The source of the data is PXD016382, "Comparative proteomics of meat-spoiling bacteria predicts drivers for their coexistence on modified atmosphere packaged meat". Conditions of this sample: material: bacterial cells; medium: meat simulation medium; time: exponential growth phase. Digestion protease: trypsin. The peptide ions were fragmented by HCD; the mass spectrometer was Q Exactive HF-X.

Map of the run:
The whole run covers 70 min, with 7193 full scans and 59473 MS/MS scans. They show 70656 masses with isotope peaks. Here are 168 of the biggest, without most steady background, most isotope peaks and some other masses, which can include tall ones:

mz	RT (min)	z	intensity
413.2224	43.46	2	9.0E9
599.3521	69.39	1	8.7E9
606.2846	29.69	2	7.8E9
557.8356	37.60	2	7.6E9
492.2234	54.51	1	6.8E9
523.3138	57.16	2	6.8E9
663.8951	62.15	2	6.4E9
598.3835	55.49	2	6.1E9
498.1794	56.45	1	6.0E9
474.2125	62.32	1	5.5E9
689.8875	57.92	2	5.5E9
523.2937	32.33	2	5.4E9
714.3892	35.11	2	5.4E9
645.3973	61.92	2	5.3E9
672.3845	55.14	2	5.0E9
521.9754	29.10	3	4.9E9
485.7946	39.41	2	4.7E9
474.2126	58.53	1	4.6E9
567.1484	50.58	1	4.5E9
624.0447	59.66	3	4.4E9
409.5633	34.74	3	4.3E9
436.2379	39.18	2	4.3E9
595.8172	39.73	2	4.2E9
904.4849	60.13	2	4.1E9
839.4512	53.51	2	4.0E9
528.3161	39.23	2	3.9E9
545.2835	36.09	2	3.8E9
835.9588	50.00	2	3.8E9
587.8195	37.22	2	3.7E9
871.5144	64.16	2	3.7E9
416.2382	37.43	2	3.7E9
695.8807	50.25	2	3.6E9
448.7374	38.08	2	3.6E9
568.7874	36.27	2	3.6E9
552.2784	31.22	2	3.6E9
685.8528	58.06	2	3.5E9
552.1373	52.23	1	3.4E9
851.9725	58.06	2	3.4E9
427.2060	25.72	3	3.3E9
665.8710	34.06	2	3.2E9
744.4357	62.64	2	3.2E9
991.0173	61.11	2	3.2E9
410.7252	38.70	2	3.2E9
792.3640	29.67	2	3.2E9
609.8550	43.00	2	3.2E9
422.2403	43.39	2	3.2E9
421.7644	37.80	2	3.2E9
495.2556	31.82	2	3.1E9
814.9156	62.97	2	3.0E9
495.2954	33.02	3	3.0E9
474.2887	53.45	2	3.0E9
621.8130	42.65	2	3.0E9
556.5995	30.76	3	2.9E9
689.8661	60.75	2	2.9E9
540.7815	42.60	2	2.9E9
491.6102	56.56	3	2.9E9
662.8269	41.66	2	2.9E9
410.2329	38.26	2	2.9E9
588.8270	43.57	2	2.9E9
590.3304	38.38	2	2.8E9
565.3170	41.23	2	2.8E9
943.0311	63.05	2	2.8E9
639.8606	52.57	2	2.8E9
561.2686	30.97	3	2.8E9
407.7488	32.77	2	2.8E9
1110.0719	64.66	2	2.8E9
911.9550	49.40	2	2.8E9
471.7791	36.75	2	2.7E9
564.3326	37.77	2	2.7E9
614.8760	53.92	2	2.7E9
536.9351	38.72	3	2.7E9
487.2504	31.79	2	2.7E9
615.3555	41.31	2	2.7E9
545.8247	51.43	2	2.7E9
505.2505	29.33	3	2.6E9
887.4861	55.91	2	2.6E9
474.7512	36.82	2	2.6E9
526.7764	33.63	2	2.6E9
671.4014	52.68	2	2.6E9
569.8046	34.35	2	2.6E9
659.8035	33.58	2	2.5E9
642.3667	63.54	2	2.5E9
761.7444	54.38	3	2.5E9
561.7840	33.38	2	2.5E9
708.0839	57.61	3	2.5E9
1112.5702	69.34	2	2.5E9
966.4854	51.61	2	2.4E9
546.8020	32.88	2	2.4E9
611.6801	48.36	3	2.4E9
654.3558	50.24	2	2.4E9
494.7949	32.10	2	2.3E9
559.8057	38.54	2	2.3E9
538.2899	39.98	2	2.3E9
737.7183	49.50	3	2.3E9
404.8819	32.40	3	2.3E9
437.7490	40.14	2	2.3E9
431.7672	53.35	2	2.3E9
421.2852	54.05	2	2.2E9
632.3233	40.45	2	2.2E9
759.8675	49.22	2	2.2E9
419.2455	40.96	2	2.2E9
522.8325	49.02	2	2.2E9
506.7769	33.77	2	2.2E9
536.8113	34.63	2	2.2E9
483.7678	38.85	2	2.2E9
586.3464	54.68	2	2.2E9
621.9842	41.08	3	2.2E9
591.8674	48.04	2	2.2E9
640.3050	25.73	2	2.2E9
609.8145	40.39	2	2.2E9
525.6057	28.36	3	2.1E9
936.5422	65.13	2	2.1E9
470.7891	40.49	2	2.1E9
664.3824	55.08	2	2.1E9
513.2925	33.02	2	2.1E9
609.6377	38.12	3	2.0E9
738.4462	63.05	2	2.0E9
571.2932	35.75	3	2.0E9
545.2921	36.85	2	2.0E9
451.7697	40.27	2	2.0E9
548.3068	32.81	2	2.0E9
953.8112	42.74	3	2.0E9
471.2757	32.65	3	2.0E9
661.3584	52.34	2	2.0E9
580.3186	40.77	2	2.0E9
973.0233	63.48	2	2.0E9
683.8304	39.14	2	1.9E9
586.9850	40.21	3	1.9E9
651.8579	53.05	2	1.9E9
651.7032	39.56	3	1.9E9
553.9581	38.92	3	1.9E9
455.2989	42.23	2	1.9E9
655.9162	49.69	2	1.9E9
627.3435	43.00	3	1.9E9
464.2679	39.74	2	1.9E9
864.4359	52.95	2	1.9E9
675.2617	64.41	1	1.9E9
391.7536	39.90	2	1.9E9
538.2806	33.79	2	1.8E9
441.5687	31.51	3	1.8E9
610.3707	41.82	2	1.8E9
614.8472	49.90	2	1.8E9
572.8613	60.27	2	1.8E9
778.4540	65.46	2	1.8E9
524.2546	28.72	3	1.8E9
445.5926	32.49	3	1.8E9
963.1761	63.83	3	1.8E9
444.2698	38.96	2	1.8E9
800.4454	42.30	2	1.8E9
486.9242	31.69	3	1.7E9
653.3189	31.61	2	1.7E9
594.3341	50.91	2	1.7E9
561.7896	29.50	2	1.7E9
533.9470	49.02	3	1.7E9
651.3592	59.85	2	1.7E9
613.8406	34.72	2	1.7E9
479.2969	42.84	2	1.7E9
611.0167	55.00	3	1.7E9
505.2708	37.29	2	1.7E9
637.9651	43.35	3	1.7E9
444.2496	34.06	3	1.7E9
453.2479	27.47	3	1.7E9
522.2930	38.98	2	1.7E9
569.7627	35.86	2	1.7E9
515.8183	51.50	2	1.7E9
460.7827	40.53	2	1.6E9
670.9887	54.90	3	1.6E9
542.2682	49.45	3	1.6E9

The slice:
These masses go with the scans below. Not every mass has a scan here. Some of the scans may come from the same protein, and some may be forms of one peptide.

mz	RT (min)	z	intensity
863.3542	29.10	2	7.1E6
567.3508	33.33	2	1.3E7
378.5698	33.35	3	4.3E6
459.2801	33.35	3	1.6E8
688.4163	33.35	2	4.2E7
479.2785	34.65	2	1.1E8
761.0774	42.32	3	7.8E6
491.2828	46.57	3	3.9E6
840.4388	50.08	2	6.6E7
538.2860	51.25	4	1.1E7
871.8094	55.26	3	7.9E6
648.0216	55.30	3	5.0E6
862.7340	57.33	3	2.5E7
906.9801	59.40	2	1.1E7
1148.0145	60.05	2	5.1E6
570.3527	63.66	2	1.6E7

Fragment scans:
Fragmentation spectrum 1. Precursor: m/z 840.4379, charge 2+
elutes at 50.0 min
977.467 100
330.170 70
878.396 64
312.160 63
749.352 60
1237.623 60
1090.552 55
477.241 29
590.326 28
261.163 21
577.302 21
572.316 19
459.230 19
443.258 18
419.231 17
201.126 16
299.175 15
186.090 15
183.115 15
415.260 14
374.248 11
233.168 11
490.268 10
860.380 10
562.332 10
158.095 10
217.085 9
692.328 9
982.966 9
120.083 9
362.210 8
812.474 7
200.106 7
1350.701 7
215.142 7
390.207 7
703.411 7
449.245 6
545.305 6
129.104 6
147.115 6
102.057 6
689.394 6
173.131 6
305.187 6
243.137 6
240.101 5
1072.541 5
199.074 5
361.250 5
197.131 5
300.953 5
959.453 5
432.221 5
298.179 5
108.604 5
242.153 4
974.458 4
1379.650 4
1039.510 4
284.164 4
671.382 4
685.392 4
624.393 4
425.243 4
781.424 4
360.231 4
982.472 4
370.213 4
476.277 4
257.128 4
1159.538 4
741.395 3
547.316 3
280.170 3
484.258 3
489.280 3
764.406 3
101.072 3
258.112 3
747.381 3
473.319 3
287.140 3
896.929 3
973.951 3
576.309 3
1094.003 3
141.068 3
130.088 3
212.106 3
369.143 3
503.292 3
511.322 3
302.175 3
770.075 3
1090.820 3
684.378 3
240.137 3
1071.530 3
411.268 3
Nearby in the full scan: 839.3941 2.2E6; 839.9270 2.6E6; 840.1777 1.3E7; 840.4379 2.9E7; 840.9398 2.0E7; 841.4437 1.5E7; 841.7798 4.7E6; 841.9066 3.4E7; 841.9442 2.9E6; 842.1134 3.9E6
Best match: ISEIFIVEGDSAGGSAK, 50%; alternatively LSELFIVEGDSAGGSAK, 25%; alternatively ISELFIVEGDSAGGSAK, 25%
These differ only by I and L, which have the same mass.
From: DNA gyrase subunit B (gyrB, A0AAW8RA03)
Peak identities (first sequence): 102.057 immonium E, 120.083 immonium F, 129.104 y1-H2O+, 130.088 y1-NH3+, 147.115 y1+, 173.131 a2+, 183.115 b2-H2O+, 186.090 int(AGG), 199.074 int(SE-H2O), 201.126 b2+, 215.142 int(EI-CO), 217.085 int(SE), 233.168 int(IF-CO), 243.137 int(EI), 261.163 int(IF), 302.175 a3+, 305.187 y3+, 312.160 b3-H2O+, 330.170 b3+, 360.231 int(FIV), 362.210 y4+, 374.248 int(IFI), 390.207 int(EIF), 415.260 a4+, 419.231 y5+, 425.243 b4-H2O+, 443.258 b4+, 473.319 int(IFIV), 477.241 int(SEIF), 489.280 int(FIVE), 490.268 y6+, 503.292 int(EIFI), 562.332 a5+, 572.316 b5-H2O+, 577.302 y7+, 590.326 b5+, 692.328 y8+, 703.411 b6+, 749.352 y9+, 860.380 y10-H2O+, 878.396 y10+, 959.453 y11-H2O+, 977.467 y11+, 1072.541 y12-H2O+, 1090.552 y12+, 1237.623 y13+, 1350.701 y14+

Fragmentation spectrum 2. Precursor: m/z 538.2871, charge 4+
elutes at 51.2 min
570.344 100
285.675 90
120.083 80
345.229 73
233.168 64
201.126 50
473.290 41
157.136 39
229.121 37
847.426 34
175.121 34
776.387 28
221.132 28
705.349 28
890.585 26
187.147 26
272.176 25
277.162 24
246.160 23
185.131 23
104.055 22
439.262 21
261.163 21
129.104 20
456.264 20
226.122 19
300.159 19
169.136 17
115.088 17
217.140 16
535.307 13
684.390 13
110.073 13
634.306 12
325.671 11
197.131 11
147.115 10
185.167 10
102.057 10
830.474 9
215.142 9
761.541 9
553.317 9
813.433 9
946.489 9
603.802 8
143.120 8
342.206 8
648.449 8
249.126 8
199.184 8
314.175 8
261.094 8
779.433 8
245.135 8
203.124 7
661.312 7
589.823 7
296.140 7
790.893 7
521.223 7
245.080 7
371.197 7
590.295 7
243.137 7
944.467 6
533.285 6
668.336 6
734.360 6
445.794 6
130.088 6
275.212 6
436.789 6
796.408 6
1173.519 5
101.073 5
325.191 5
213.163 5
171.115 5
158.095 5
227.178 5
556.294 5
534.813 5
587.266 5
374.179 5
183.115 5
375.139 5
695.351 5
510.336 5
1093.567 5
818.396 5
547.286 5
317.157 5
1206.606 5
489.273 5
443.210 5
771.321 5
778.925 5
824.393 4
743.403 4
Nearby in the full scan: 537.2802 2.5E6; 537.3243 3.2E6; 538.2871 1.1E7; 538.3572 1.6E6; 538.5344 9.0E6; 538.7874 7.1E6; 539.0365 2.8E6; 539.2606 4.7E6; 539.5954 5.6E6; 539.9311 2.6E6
Best match: LFSAHFDKFLMENPQVAR, 99%
From: DNA gyrase subunit B (gyrB, A0AAW8RA03)
Peak identities: 101.073 immonium Q, 102.057 immonium E, 104.055 immonium M, 110.073 immonium H, 120.083 immonium F, 143.120 int(VA-CO), 158.095 y1-NH3+, 171.115 int(VA), 175.121 y1+, 217.140 int(LM-CO), 226.122 int(PQ), 233.168 a2+, 245.135 int(LM), 246.160 y2+, 261.094 int(ME), 261.163 b2+, 277.162 y5-NH3++, 285.675 y5++, 296.140 int(SAH), 325.191 int(PQV), 345.229 y3+, 374.179 int(LME), 375.139 int(MEN), 443.210 int(FSAH), 456.264 y4-NH3+, 473.290 y4+, 547.286 b9++, 553.317 y5-NH3+, 556.294 b5+, 570.344 y5+, 684.390 y6+, 790.893 b13++, 796.408 y7-NH3+, 813.433 y7+, 818.396 b7+, 944.467 y8+, 946.489 b8+, 1093.567 b9+

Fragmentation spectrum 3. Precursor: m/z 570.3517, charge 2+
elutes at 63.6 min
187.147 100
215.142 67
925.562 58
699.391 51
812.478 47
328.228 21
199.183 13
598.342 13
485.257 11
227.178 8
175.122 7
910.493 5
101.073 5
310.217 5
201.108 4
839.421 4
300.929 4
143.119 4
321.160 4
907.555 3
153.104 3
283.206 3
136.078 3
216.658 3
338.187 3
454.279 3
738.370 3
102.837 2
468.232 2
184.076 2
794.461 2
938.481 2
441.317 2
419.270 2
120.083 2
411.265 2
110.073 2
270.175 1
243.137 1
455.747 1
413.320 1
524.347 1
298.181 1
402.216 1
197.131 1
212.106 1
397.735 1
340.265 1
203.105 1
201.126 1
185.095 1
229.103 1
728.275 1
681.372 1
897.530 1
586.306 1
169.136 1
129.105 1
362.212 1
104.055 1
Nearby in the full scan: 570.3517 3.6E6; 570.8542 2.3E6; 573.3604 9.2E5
Best match: TLLLTLFYR, 99%
From: DNA gyrase subunit B (gyrB, A0AAW8RA03)
Peak identities: 120.083 immonium F, 136.078 immonium Y, 175.122 y1+, 187.147 a2+, 197.131 b2-H2O+, 199.183 int(LL-CO), 215.142 b2+, 227.178 int(LL), 310.217 b3-H2O+, 321.160 y2-NH3+, 328.228 b3+, 338.187 y2+, 340.265 int(LLL), 362.212 int(TLF), 397.735 y6-H2O++, 413.320 a4+, 441.317 b4+, 454.279 y7-H2O++, 468.232 y3-NH3+, 485.257 y3+, 524.347 b5-H2O+, 598.342 y4+, 699.391 y5+, 794.461 y6-H2O+, 812.478 y6+, 907.555 y7-H2O+, 925.562 y7+

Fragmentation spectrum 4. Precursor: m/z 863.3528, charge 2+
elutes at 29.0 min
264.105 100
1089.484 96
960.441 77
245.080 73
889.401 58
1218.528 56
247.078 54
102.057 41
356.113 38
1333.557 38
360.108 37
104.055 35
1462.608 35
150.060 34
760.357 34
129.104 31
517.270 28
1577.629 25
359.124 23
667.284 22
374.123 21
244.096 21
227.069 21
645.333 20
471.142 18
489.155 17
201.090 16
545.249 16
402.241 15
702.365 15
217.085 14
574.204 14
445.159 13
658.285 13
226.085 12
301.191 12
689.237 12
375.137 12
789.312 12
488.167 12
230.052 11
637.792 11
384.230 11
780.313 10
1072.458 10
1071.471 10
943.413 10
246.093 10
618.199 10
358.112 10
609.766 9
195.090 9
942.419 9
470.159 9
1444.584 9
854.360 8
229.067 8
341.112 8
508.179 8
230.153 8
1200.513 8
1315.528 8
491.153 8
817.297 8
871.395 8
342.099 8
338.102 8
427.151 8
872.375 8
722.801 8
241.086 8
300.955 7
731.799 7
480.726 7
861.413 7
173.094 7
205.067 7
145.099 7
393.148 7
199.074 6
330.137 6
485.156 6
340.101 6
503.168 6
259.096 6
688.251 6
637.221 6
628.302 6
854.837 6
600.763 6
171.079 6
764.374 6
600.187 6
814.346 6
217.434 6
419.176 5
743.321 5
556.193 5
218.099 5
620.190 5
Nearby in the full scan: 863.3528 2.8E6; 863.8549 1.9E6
Best match: unknown

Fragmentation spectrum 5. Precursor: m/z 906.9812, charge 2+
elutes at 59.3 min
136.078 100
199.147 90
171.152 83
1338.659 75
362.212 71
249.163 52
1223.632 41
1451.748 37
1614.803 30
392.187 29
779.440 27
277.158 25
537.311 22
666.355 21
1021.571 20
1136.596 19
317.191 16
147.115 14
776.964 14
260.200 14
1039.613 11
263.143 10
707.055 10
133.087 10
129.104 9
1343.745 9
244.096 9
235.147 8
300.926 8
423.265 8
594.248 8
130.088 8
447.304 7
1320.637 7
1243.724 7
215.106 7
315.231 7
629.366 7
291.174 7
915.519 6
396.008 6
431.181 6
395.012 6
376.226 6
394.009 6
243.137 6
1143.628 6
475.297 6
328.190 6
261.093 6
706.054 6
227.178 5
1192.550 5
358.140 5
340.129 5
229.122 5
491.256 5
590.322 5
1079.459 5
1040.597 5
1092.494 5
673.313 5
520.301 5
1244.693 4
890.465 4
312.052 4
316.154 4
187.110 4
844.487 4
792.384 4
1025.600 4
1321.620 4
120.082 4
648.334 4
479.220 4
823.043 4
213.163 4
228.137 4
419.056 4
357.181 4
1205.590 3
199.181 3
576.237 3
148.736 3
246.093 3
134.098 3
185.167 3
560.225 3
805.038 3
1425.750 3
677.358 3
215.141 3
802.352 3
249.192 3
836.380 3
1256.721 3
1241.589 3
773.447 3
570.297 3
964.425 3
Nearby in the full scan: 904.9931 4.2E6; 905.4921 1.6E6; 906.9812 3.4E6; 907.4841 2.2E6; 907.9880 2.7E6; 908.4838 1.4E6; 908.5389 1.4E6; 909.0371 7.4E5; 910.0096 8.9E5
Best match: VVYLDSDLELENYLK, 99%
From: DNA gyrase subunit B (gyrB, A0AAW8RA03)
Peak identities: 129.104 y1-H2O+, 130.088 y1-NH3+, 136.078 immonium Y, 147.115 y1+, 171.152 a2+, 199.147 b2+, 215.141 int(LE-CO), 229.122 int(LD), 235.147 int(VY-CO), 243.137 int(LE), 244.096 int(EN), 249.163 int(YL-CO), 260.200 y2+, 263.143 int(VY), 277.158 int(YL), 316.154 int(LDS), 357.181 int(LEN), 362.212 b3+, 376.226 int(VYL), 392.187 int(YLD), 423.265 y3+, 431.181 int(LDSD), 447.304 a4+, 475.297 b4+, 479.220 int(YLDS), 491.256 int(VYLD), 537.311 y4+, 590.322 b5+, 666.355 y5+, 677.358 b6+, 779.440 y6+, 792.384 b7+, 890.465 y7-H2O+, 1021.571 y8+, 1136.596 y9+, 1223.632 y10+, 1320.637 y11-H2O+, 1338.659 y11+, 1451.748 y12+, 1614.803 y13+

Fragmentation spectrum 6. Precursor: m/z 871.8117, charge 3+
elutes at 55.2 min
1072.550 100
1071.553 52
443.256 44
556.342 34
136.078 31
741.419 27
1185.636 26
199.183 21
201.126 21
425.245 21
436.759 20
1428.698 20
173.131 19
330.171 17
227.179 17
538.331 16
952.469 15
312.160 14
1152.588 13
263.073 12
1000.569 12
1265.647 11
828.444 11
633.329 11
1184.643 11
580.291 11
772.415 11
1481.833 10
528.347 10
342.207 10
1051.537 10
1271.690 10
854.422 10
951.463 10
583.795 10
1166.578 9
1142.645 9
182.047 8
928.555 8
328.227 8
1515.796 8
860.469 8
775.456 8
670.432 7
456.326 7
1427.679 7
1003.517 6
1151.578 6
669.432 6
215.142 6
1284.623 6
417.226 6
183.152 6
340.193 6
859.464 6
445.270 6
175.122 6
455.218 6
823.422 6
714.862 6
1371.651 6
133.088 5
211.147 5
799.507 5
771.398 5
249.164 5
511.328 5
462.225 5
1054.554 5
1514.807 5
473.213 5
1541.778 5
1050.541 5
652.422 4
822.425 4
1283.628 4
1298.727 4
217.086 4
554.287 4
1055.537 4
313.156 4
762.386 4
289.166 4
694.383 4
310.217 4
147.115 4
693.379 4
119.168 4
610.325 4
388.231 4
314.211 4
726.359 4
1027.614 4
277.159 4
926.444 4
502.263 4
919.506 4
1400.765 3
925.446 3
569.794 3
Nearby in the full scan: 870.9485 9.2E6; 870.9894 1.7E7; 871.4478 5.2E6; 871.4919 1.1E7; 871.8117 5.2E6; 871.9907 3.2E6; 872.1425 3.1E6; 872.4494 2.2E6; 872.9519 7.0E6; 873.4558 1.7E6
Best match: YMRPVVEAGYVYIAQPPLYQVR isolated at M+1, 85%
From: DNA gyrase subunit B (gyrB, A0AAW8RA03)
Peak identities: 136.078 immonium Y, 175.122 y1+, 388.231 y6++, 436.759 y7++, 502.263 b9++, 583.795 b10++, 633.329 b11++, 714.862 b12++, 771.398 b13++, 775.456 y6+, 1000.569 y8+, 1003.517 b9+, 1166.578 b10+, 1265.647 b11+, 1428.698 b12+

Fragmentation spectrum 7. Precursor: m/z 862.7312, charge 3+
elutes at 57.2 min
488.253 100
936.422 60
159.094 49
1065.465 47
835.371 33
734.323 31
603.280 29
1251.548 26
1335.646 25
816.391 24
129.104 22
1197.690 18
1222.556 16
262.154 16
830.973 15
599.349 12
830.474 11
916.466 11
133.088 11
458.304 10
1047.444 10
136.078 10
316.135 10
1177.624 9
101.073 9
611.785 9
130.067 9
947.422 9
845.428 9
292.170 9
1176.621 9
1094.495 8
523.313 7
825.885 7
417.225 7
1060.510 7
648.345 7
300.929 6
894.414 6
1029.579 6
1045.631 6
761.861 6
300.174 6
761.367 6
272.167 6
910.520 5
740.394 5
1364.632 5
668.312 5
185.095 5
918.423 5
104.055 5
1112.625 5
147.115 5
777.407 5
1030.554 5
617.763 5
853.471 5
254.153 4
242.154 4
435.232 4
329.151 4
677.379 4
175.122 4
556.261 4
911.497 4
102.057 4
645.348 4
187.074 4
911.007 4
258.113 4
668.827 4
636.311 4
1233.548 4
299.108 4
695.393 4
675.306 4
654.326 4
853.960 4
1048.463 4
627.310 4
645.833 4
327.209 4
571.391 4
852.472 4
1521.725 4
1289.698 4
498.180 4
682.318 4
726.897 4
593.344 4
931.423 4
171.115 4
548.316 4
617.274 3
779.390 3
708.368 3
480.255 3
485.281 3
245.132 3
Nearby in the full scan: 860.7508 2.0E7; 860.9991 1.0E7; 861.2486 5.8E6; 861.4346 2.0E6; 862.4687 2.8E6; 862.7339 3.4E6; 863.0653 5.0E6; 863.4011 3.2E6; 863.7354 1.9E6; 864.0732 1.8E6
Best match: YKGLGEMDAEQLWETTMDPESR, 99%
From: DNA gyrase subunit B (gyrB, A0AAW8RA03)
Peak identities: 101.073 immonium Q, 102.057 immonium E, 104.055 immonium M, 136.078 immonium Y, 159.094 immonium W, 175.122 y1+, 187.074 int(GE), 242.154 int(QL), 258.113 int(EQ), 262.154 y2+, 292.170 b2+, 300.174 int(LW), 316.135 int(WE), 329.151 int(AEQ), 488.253 y4+, 603.280 y5+, 611.785 b11++, 617.274 y10-H2O++, 617.763 y10-NH3++, 648.345 b6+, 734.323 y6+, 761.367 b13++, 779.390 b7+, 825.885 b14++, 835.371 y7+, 894.414 b8+, 918.423 b16-NH3++, 936.422 y8+, 1047.444 y9-H2O+, 1065.465 y9+, 1094.495 b10+, 1222.556 b11+, 1233.548 y10-H2O+, 1251.548 y10+, 1335.646 b12+, 1364.632 y11+, 1521.725 b13+
Further peaks fit a co-eluting peptide: GLTYLFIAHDLSM[+15.9949]VK (2+), giving 147.115 y1+, 171.115 b2+, 272.167 b3+, 435.232 b4+, 480.255 y4+, 548.316 b5+, 593.344 y5+, 708.368 y6+, 845.428 y7+, 916.466 y8+, 1176.621 y10+

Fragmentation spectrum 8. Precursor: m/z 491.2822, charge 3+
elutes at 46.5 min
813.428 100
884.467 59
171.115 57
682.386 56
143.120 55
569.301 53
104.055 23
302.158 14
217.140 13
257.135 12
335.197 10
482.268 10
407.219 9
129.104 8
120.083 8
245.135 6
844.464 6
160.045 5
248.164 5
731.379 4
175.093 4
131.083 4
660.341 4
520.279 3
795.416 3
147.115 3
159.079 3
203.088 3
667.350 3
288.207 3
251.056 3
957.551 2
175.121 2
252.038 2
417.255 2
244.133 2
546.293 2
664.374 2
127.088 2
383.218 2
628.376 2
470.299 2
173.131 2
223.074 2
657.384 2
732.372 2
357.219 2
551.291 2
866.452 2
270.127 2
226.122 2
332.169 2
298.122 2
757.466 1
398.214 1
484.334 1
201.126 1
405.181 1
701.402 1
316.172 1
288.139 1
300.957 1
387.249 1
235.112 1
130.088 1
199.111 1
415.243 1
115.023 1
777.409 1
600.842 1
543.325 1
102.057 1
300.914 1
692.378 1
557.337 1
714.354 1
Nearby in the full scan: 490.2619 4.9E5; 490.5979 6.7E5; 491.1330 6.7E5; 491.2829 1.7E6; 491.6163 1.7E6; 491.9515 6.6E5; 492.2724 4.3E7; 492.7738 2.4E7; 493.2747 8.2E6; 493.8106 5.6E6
Best match: ASLDKILANEEIR, 90%
From: DNA gyrase subunit B (gyrB, A0AAW8RA03)
Peak identities: 102.057 immonium E, 131.083 a2+, 159.079 b2+, 175.121 y1+, 288.207 y2+, 417.255 y3+, 543.325 y9++, 546.293 y4+, 600.842 y10++, 628.376 b6+, 657.384 y11++, 660.341 y5+, 714.354 y6-NH3+, 731.379 y6+, 844.464 y7+, 957.551 y8+
Further peaks fit a co-eluting peptide: VAMLSFSTK (2+), giving 147.115 y1+, 171.115 b2+, 248.164 y2+, 302.158 b3+, 335.197 y3+, 415.243 b4+, 482.268 y4+, 569.301 y5+, 682.386 y6+, 813.428 y7+, 884.467 y8+

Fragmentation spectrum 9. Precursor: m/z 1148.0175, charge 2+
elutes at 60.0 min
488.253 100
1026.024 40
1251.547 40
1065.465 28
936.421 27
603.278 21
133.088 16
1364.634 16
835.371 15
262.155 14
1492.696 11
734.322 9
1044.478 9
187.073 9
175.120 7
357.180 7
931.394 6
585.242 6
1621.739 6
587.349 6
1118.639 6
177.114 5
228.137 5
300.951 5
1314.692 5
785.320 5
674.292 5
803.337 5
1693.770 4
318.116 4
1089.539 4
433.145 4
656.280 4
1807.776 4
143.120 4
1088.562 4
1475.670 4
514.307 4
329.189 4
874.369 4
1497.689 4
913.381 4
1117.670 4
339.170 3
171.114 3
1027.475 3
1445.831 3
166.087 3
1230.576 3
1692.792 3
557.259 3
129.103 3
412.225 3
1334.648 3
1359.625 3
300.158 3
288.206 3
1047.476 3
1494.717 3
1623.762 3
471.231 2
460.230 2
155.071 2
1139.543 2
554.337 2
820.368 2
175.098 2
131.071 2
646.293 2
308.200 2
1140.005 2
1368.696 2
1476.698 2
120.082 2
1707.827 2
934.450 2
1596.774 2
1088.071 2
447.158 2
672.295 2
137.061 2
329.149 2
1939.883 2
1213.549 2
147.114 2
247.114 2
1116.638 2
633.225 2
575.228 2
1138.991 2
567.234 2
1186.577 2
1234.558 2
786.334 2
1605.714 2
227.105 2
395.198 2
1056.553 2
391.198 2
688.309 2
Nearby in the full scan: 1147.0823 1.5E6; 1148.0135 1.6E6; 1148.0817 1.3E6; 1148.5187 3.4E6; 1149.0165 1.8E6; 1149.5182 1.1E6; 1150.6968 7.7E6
Compared with scan 7, the neutral mass is about 291.15 Da lighter. Recurring here: scan 7's y4+, y5+, y6+, y7+, y8+, y9+, y10+ and y11+. Moved by the same mass: scan 7's b10+ to 803.337 (b8+ here), b11+ to 931.394 (b9+ here), b12+ to 1044.478 (b10+ here).
Best match: GLGEMDAEQLWETTMDPESR, 99%
From: DNA gyrase subunit B (gyrB, A0AAW8RA03)
Peak identities: 143.120 a2+, 171.114 b2+, 175.120 y1+, 187.073 int(GE), 227.105 int(PE), 228.137 b3+, 262.155 y2+, 300.158 int(LGE), 318.116 int(GEM), 329.149 int(AEQ), 339.170 b4-H2O+, 357.180 b4+, 391.198 y3+, 433.145 int(GEMD), 447.158 int(EMDA), 471.231 y4-NH3+, 488.253 y4+, 585.242 b6-H2O+, 603.278 y5+, 646.293 a7+, 656.280 b7-H2O+, 674.292 b7+, 734.322 y6+, 785.320 b8-H2O+, 803.337 b8+, 835.371 y7+, 913.381 b9-H2O+, 931.394 b9+, 936.421 y8+, 1044.478 b10+, 1065.465 y9+, 1251.547 y10+, 1364.634 y11+, 1475.670 y12-NH3+, 1492.696 y12+, 1621.739 y13+, 1692.792 y14+, 1807.776 b16+

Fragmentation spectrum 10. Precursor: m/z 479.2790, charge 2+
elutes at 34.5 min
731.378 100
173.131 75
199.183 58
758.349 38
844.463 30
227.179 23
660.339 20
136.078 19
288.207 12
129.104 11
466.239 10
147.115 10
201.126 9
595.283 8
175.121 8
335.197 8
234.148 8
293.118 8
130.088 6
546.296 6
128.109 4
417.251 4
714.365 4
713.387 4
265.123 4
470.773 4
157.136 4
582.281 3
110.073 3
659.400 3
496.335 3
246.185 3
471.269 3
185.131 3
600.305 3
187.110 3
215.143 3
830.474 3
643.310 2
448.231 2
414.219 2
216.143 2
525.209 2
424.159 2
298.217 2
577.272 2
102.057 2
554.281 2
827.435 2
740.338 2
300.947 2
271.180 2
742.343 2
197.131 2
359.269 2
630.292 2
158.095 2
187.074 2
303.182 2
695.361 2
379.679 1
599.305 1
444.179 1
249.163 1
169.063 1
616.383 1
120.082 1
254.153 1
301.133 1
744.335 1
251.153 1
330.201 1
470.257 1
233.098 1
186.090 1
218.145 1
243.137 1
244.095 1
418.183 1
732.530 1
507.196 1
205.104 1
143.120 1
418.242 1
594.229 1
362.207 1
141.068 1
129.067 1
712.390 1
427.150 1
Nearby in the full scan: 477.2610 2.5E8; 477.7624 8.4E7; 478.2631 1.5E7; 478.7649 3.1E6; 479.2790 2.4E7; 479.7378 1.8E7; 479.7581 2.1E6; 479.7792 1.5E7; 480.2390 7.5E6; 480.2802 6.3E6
Compared with scan 8, this peptide measures about 514.28 Da lighter. Shared peaks include scan 8's y1+, y2+, y3+, y4+, y5+, y6+ and y7+.
Best match: ILANEEIR, 99%
From: DNA gyrase subunit B (gyrB, A0AAW8RA03)
Peak identities: 102.057 immonium E, 157.136 int(LA-CO), 158.095 y1-NH3+, 175.121 y1+, 185.131 int(LA), 186.090 int(AN), 199.183 a2+, 215.143 int(EI-CO), 227.179 b2+, 243.137 int(EI), 244.095 int(NE), 271.180 y2-NH3+, 288.207 y2+, 298.217 b3+, 414.219 y7-NH3++, 417.251 y3+, 444.179 int(ANEE), 546.296 y4+, 643.310 y5-NH3+, 660.339 y5+, 731.378 y6+, 827.435 y7-NH3+, 844.463 y7+
Further peaks fit a co-eluting peptide: SIYEMTSK (2+), giving 147.115 y1+, 201.126 b2+, 234.148 y2+, 335.197 y3+, 466.239 y4+, 595.283 y5+, 758.349 y6+

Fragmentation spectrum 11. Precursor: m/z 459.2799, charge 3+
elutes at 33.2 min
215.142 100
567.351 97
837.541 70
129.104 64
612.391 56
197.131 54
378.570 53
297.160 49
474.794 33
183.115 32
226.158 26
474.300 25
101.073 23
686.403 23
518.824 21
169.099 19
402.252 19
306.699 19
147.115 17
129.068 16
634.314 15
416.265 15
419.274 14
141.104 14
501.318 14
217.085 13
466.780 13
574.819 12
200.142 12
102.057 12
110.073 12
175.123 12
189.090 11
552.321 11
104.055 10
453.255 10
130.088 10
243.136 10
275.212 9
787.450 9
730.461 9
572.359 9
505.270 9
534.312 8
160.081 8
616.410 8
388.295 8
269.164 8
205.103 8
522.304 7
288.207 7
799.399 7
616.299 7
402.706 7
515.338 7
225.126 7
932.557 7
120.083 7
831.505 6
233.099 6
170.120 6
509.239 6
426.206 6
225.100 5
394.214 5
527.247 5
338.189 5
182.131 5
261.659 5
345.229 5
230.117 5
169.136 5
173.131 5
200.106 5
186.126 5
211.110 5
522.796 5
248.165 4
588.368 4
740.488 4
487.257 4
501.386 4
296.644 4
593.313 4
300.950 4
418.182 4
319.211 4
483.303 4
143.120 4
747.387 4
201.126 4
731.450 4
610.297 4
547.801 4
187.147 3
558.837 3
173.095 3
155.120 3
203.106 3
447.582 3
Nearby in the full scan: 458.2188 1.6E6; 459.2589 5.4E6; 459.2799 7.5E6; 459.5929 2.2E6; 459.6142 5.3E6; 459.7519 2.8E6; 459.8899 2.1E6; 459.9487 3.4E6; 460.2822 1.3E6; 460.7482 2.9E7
Best match: EIPAQPKPVIQR, 98%
From: DNA gyrase subunit B (gyrB, A0AAW8RA03)
Peak identities: 101.073 immonium Q, 102.057 a1+, 175.123 y1+, 215.142 a2+, 225.126 b2-H2O+, 243.136 b2+, 297.160 int(PAQ), 306.699 y5++, 378.570 y10+++, 394.214 int(PAQP), 416.265 y3+, 419.274 y7++, 474.794 y8-NH3++, 483.303 y8++, 515.338 y4+, 518.824 y9++, 558.837 y10-NH3++, 567.351 y10++, 612.391 y5+, 740.488 y6+, 837.541 y7+
Further peaks fit a co-eluting peptide: QVSETTNDLLKK (3+), giving 147.115 y1+, 275.212 y2+, 388.295 y3+, 501.386 y4+, 616.410 y5+, 831.505 y7+, 932.557 y8+

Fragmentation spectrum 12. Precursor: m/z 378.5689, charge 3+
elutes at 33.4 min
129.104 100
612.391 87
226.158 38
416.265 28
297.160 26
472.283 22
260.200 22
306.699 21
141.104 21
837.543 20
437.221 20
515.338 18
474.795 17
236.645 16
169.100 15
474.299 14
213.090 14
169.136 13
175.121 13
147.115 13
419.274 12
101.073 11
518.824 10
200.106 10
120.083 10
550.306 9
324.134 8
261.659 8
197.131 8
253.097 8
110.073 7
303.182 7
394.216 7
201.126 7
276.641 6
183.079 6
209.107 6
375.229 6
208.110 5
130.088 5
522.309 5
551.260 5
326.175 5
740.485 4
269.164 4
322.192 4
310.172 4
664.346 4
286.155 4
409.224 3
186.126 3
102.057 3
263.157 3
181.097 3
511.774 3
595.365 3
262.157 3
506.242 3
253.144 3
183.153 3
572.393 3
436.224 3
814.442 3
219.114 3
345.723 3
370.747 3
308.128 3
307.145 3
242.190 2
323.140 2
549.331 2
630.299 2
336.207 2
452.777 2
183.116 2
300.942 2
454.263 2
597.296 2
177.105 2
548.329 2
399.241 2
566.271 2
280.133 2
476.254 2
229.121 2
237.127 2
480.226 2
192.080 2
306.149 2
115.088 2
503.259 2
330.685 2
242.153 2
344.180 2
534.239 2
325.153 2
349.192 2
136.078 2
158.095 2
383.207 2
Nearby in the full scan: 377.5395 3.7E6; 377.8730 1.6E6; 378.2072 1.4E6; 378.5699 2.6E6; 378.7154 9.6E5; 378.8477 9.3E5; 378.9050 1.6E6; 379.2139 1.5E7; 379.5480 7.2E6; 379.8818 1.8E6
Compared with scan 11, this peptide measures about 242.13 Da lighter. The two peak together, so the shorter may have broken off the longer in the ion source. The peaks in common include that scan's y3+, y4+, y5+, y5++, y6+, y7+, y7++ and y9++.
Best match: PAQPKPVIQR, 99%
From: DNA gyrase subunit B (gyrB, A0AAW8RA03)
Peak identities: 101.073 immonium Q, 141.104 a2+, 158.095 y1-NH3+, 169.100 b2+, 175.121 y1+, 253.144 b5-NH3++, 261.659 b5++, 269.164 a3+, 280.133 b3-NH3+, 286.155 y2-NH3+, 297.160 b3+, 303.182 y2+, 306.699 y5++, 370.747 y6++, 394.216 b4+, 399.241 y3-NH3+, 416.265 y3+, 419.274 y7++, 474.795 y8-NH3++, 515.338 y4+, 518.824 y9++, 522.309 b5+, 595.365 y5-NH3+, 612.391 y5+, 740.485 y6+, 837.543 y7+

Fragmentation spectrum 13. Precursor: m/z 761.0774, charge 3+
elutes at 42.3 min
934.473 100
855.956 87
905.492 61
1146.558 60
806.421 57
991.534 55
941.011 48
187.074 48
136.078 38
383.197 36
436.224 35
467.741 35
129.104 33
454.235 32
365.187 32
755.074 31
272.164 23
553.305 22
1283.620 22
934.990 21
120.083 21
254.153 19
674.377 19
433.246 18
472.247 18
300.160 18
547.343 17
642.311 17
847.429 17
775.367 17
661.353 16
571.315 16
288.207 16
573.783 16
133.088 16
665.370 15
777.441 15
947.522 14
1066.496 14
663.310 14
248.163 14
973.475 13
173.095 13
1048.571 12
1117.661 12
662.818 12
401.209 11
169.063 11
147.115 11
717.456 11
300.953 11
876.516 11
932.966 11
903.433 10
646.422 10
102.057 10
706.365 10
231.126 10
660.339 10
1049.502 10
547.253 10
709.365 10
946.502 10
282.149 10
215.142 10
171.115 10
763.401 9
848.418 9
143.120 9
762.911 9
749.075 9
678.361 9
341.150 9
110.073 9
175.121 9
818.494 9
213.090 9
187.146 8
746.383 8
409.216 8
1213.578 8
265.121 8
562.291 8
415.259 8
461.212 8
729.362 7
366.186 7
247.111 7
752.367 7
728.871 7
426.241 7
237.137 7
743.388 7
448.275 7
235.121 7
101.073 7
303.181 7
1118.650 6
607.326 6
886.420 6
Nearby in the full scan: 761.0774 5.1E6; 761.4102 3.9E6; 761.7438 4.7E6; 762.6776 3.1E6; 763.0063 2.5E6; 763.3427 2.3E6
Best match: EGLTAVVSIKHPDPQFEGQTK, 99%
From: DNA gyrase subunit B (gyrB, A0AAW8RA03)
Peak identities: 101.073 immonium Q, 102.057 a1+, 110.073 immonium H, 120.083 immonium F, 129.104 y1-H2O+, 143.120 int(GL-CO), 147.115 y1+, 169.063 b2-H2O+, 171.115 int(GL), 173.095 int(TA), 187.074 b2+, 187.146 int(LT-CO), 213.090 int(PD), 215.142 int(LT), 235.121 int(HP), 248.163 y2+, 272.164 a3+, 282.149 b3-H2O+, 300.160 b3+, 341.150 int(DPQ), 383.197 b4-H2O+, 401.209 b4+, 433.246 y4+, 454.235 b5-H2O+, 467.741 y8++, 472.247 b5+, 553.305 b6-H2O+, 562.291 y5+, 571.315 b6+, 573.783 y10++, 642.311 y11++, 665.370 b13-H2O++, 674.377 b13++, 706.365 y12++, 709.365 y6+, 755.074 p-H2O+++, 762.911 y13++, 806.421 y14++, 855.956 y15++, 905.492 y16++, 934.473 y8+, 941.011 y17++, 991.534 y18++, 1049.502 y9+, 1117.661 b11-H2O+, 1146.558 y10+, 1283.620 y11+

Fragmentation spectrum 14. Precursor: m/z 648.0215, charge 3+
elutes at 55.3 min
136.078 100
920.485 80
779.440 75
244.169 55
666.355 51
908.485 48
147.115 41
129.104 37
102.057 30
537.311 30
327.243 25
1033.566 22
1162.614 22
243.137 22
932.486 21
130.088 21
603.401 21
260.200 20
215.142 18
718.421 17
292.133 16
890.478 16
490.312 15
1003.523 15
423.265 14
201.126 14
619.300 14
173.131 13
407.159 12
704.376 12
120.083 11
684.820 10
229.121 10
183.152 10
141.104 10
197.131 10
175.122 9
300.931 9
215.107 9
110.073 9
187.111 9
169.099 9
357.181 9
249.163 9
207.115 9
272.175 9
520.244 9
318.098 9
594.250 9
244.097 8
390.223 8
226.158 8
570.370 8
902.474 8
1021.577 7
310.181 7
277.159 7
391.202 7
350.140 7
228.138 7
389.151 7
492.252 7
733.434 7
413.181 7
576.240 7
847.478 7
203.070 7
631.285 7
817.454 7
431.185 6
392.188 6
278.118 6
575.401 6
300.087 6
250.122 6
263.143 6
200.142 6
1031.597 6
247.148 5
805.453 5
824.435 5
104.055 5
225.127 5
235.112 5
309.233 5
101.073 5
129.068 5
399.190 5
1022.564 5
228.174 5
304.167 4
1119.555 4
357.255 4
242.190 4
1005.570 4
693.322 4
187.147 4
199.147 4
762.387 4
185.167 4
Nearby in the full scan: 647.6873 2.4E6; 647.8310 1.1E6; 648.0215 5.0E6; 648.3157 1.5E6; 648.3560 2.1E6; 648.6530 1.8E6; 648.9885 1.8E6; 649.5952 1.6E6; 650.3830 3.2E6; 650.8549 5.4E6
Best match: KVVYLDSDLELENYLK isolated at M+1, 99%
From: DNA gyrase subunit B (gyrB, A0AAW8RA03)
Peak identities: 102.057 immonium E, 129.104 y1-H2O+, 130.088 y1-NH3+, 136.078 immonium Y, 147.115 y1+, 199.147 int(VV), 201.126 int(LD-CO), 203.070 int(DS), 215.142 int(LE-CO), 225.127 int(LE-H2O), 228.174 b2+, 229.121 int(LD), 242.190 y2-H2O+, 243.137 int(LE), 244.097 int(EN), 249.163 int(YL-CO), 250.122 int(NY-CO), 260.200 y2+, 263.143 int(VY), 277.159 int(YL), 278.118 int(NY), 300.087 int(DSD-H2O), 309.233 b3-H2O+, 318.098 int(DSD), 327.243 b3+, 357.181 int(LEN), 389.151 int(ENY-H2O), 390.223 y6++, 391.202 int(NYL), 392.188 int(YLD), 407.159 int(ENY), 423.265 y3+, 431.185 int(LDSD), 490.312 b4+, 520.244 int(LENY), 537.311 y4+, 666.355 y5+, 718.421 b6+, 779.440 y6+, 805.453 b7+, 890.478 y7-H2O+, 902.474 b8-H2O+, 908.485 y7+, 920.485 b8+, 1005.570 a9+, 1021.577 y8+, 1033.566 b9+, 1162.614 b10+

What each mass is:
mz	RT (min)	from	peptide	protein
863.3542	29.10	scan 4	not assigned	-
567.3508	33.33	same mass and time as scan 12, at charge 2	PAQPKPVIQR	gyrB
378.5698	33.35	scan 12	PAQPKPVIQR	gyrB
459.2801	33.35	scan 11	EIPAQPKPVIQR	gyrB
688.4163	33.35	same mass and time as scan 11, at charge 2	EIPAQPKPVIQR	gyrB
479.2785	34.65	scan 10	ILANEEIR	gyrB
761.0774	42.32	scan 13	EGLTAVVSIKHPDPQFEGQTK	gyrB
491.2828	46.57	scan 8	ASLDKILANEEIR	gyrB
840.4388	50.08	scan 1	ISEIFIVEGDSAGGSAK (I or L uncertain)	gyrB
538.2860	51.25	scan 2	LFSAHFDKFLMENPQVAR	gyrB
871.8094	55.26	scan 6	YMRPVVEAGYVYIAQPPLYQVR isolated at M+1	gyrB
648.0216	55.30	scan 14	KVVYLDSDLELENYLK isolated at M+1	gyrB
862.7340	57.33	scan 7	YKGLGEMDAEQLWETTMDPESR	gyrB
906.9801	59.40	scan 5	VVYLDSDLELENYLK	gyrB
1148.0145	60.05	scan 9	GLGEMDAEQLWETTMDPESR	gyrB
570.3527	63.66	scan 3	TLLLTLFYR	gyrB

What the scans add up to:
- Scans 1, 2, 3, 5, 6, 7, 8, 9, 10, 11, 12, 13 and 14: 13 peptides of DNA gyrase subunit B (gyrB, A0AAW8RA03). These scans cover residues 328-348, 363-380, 428-444, 467-479, 518-548 and 552-601 of its 645 residues.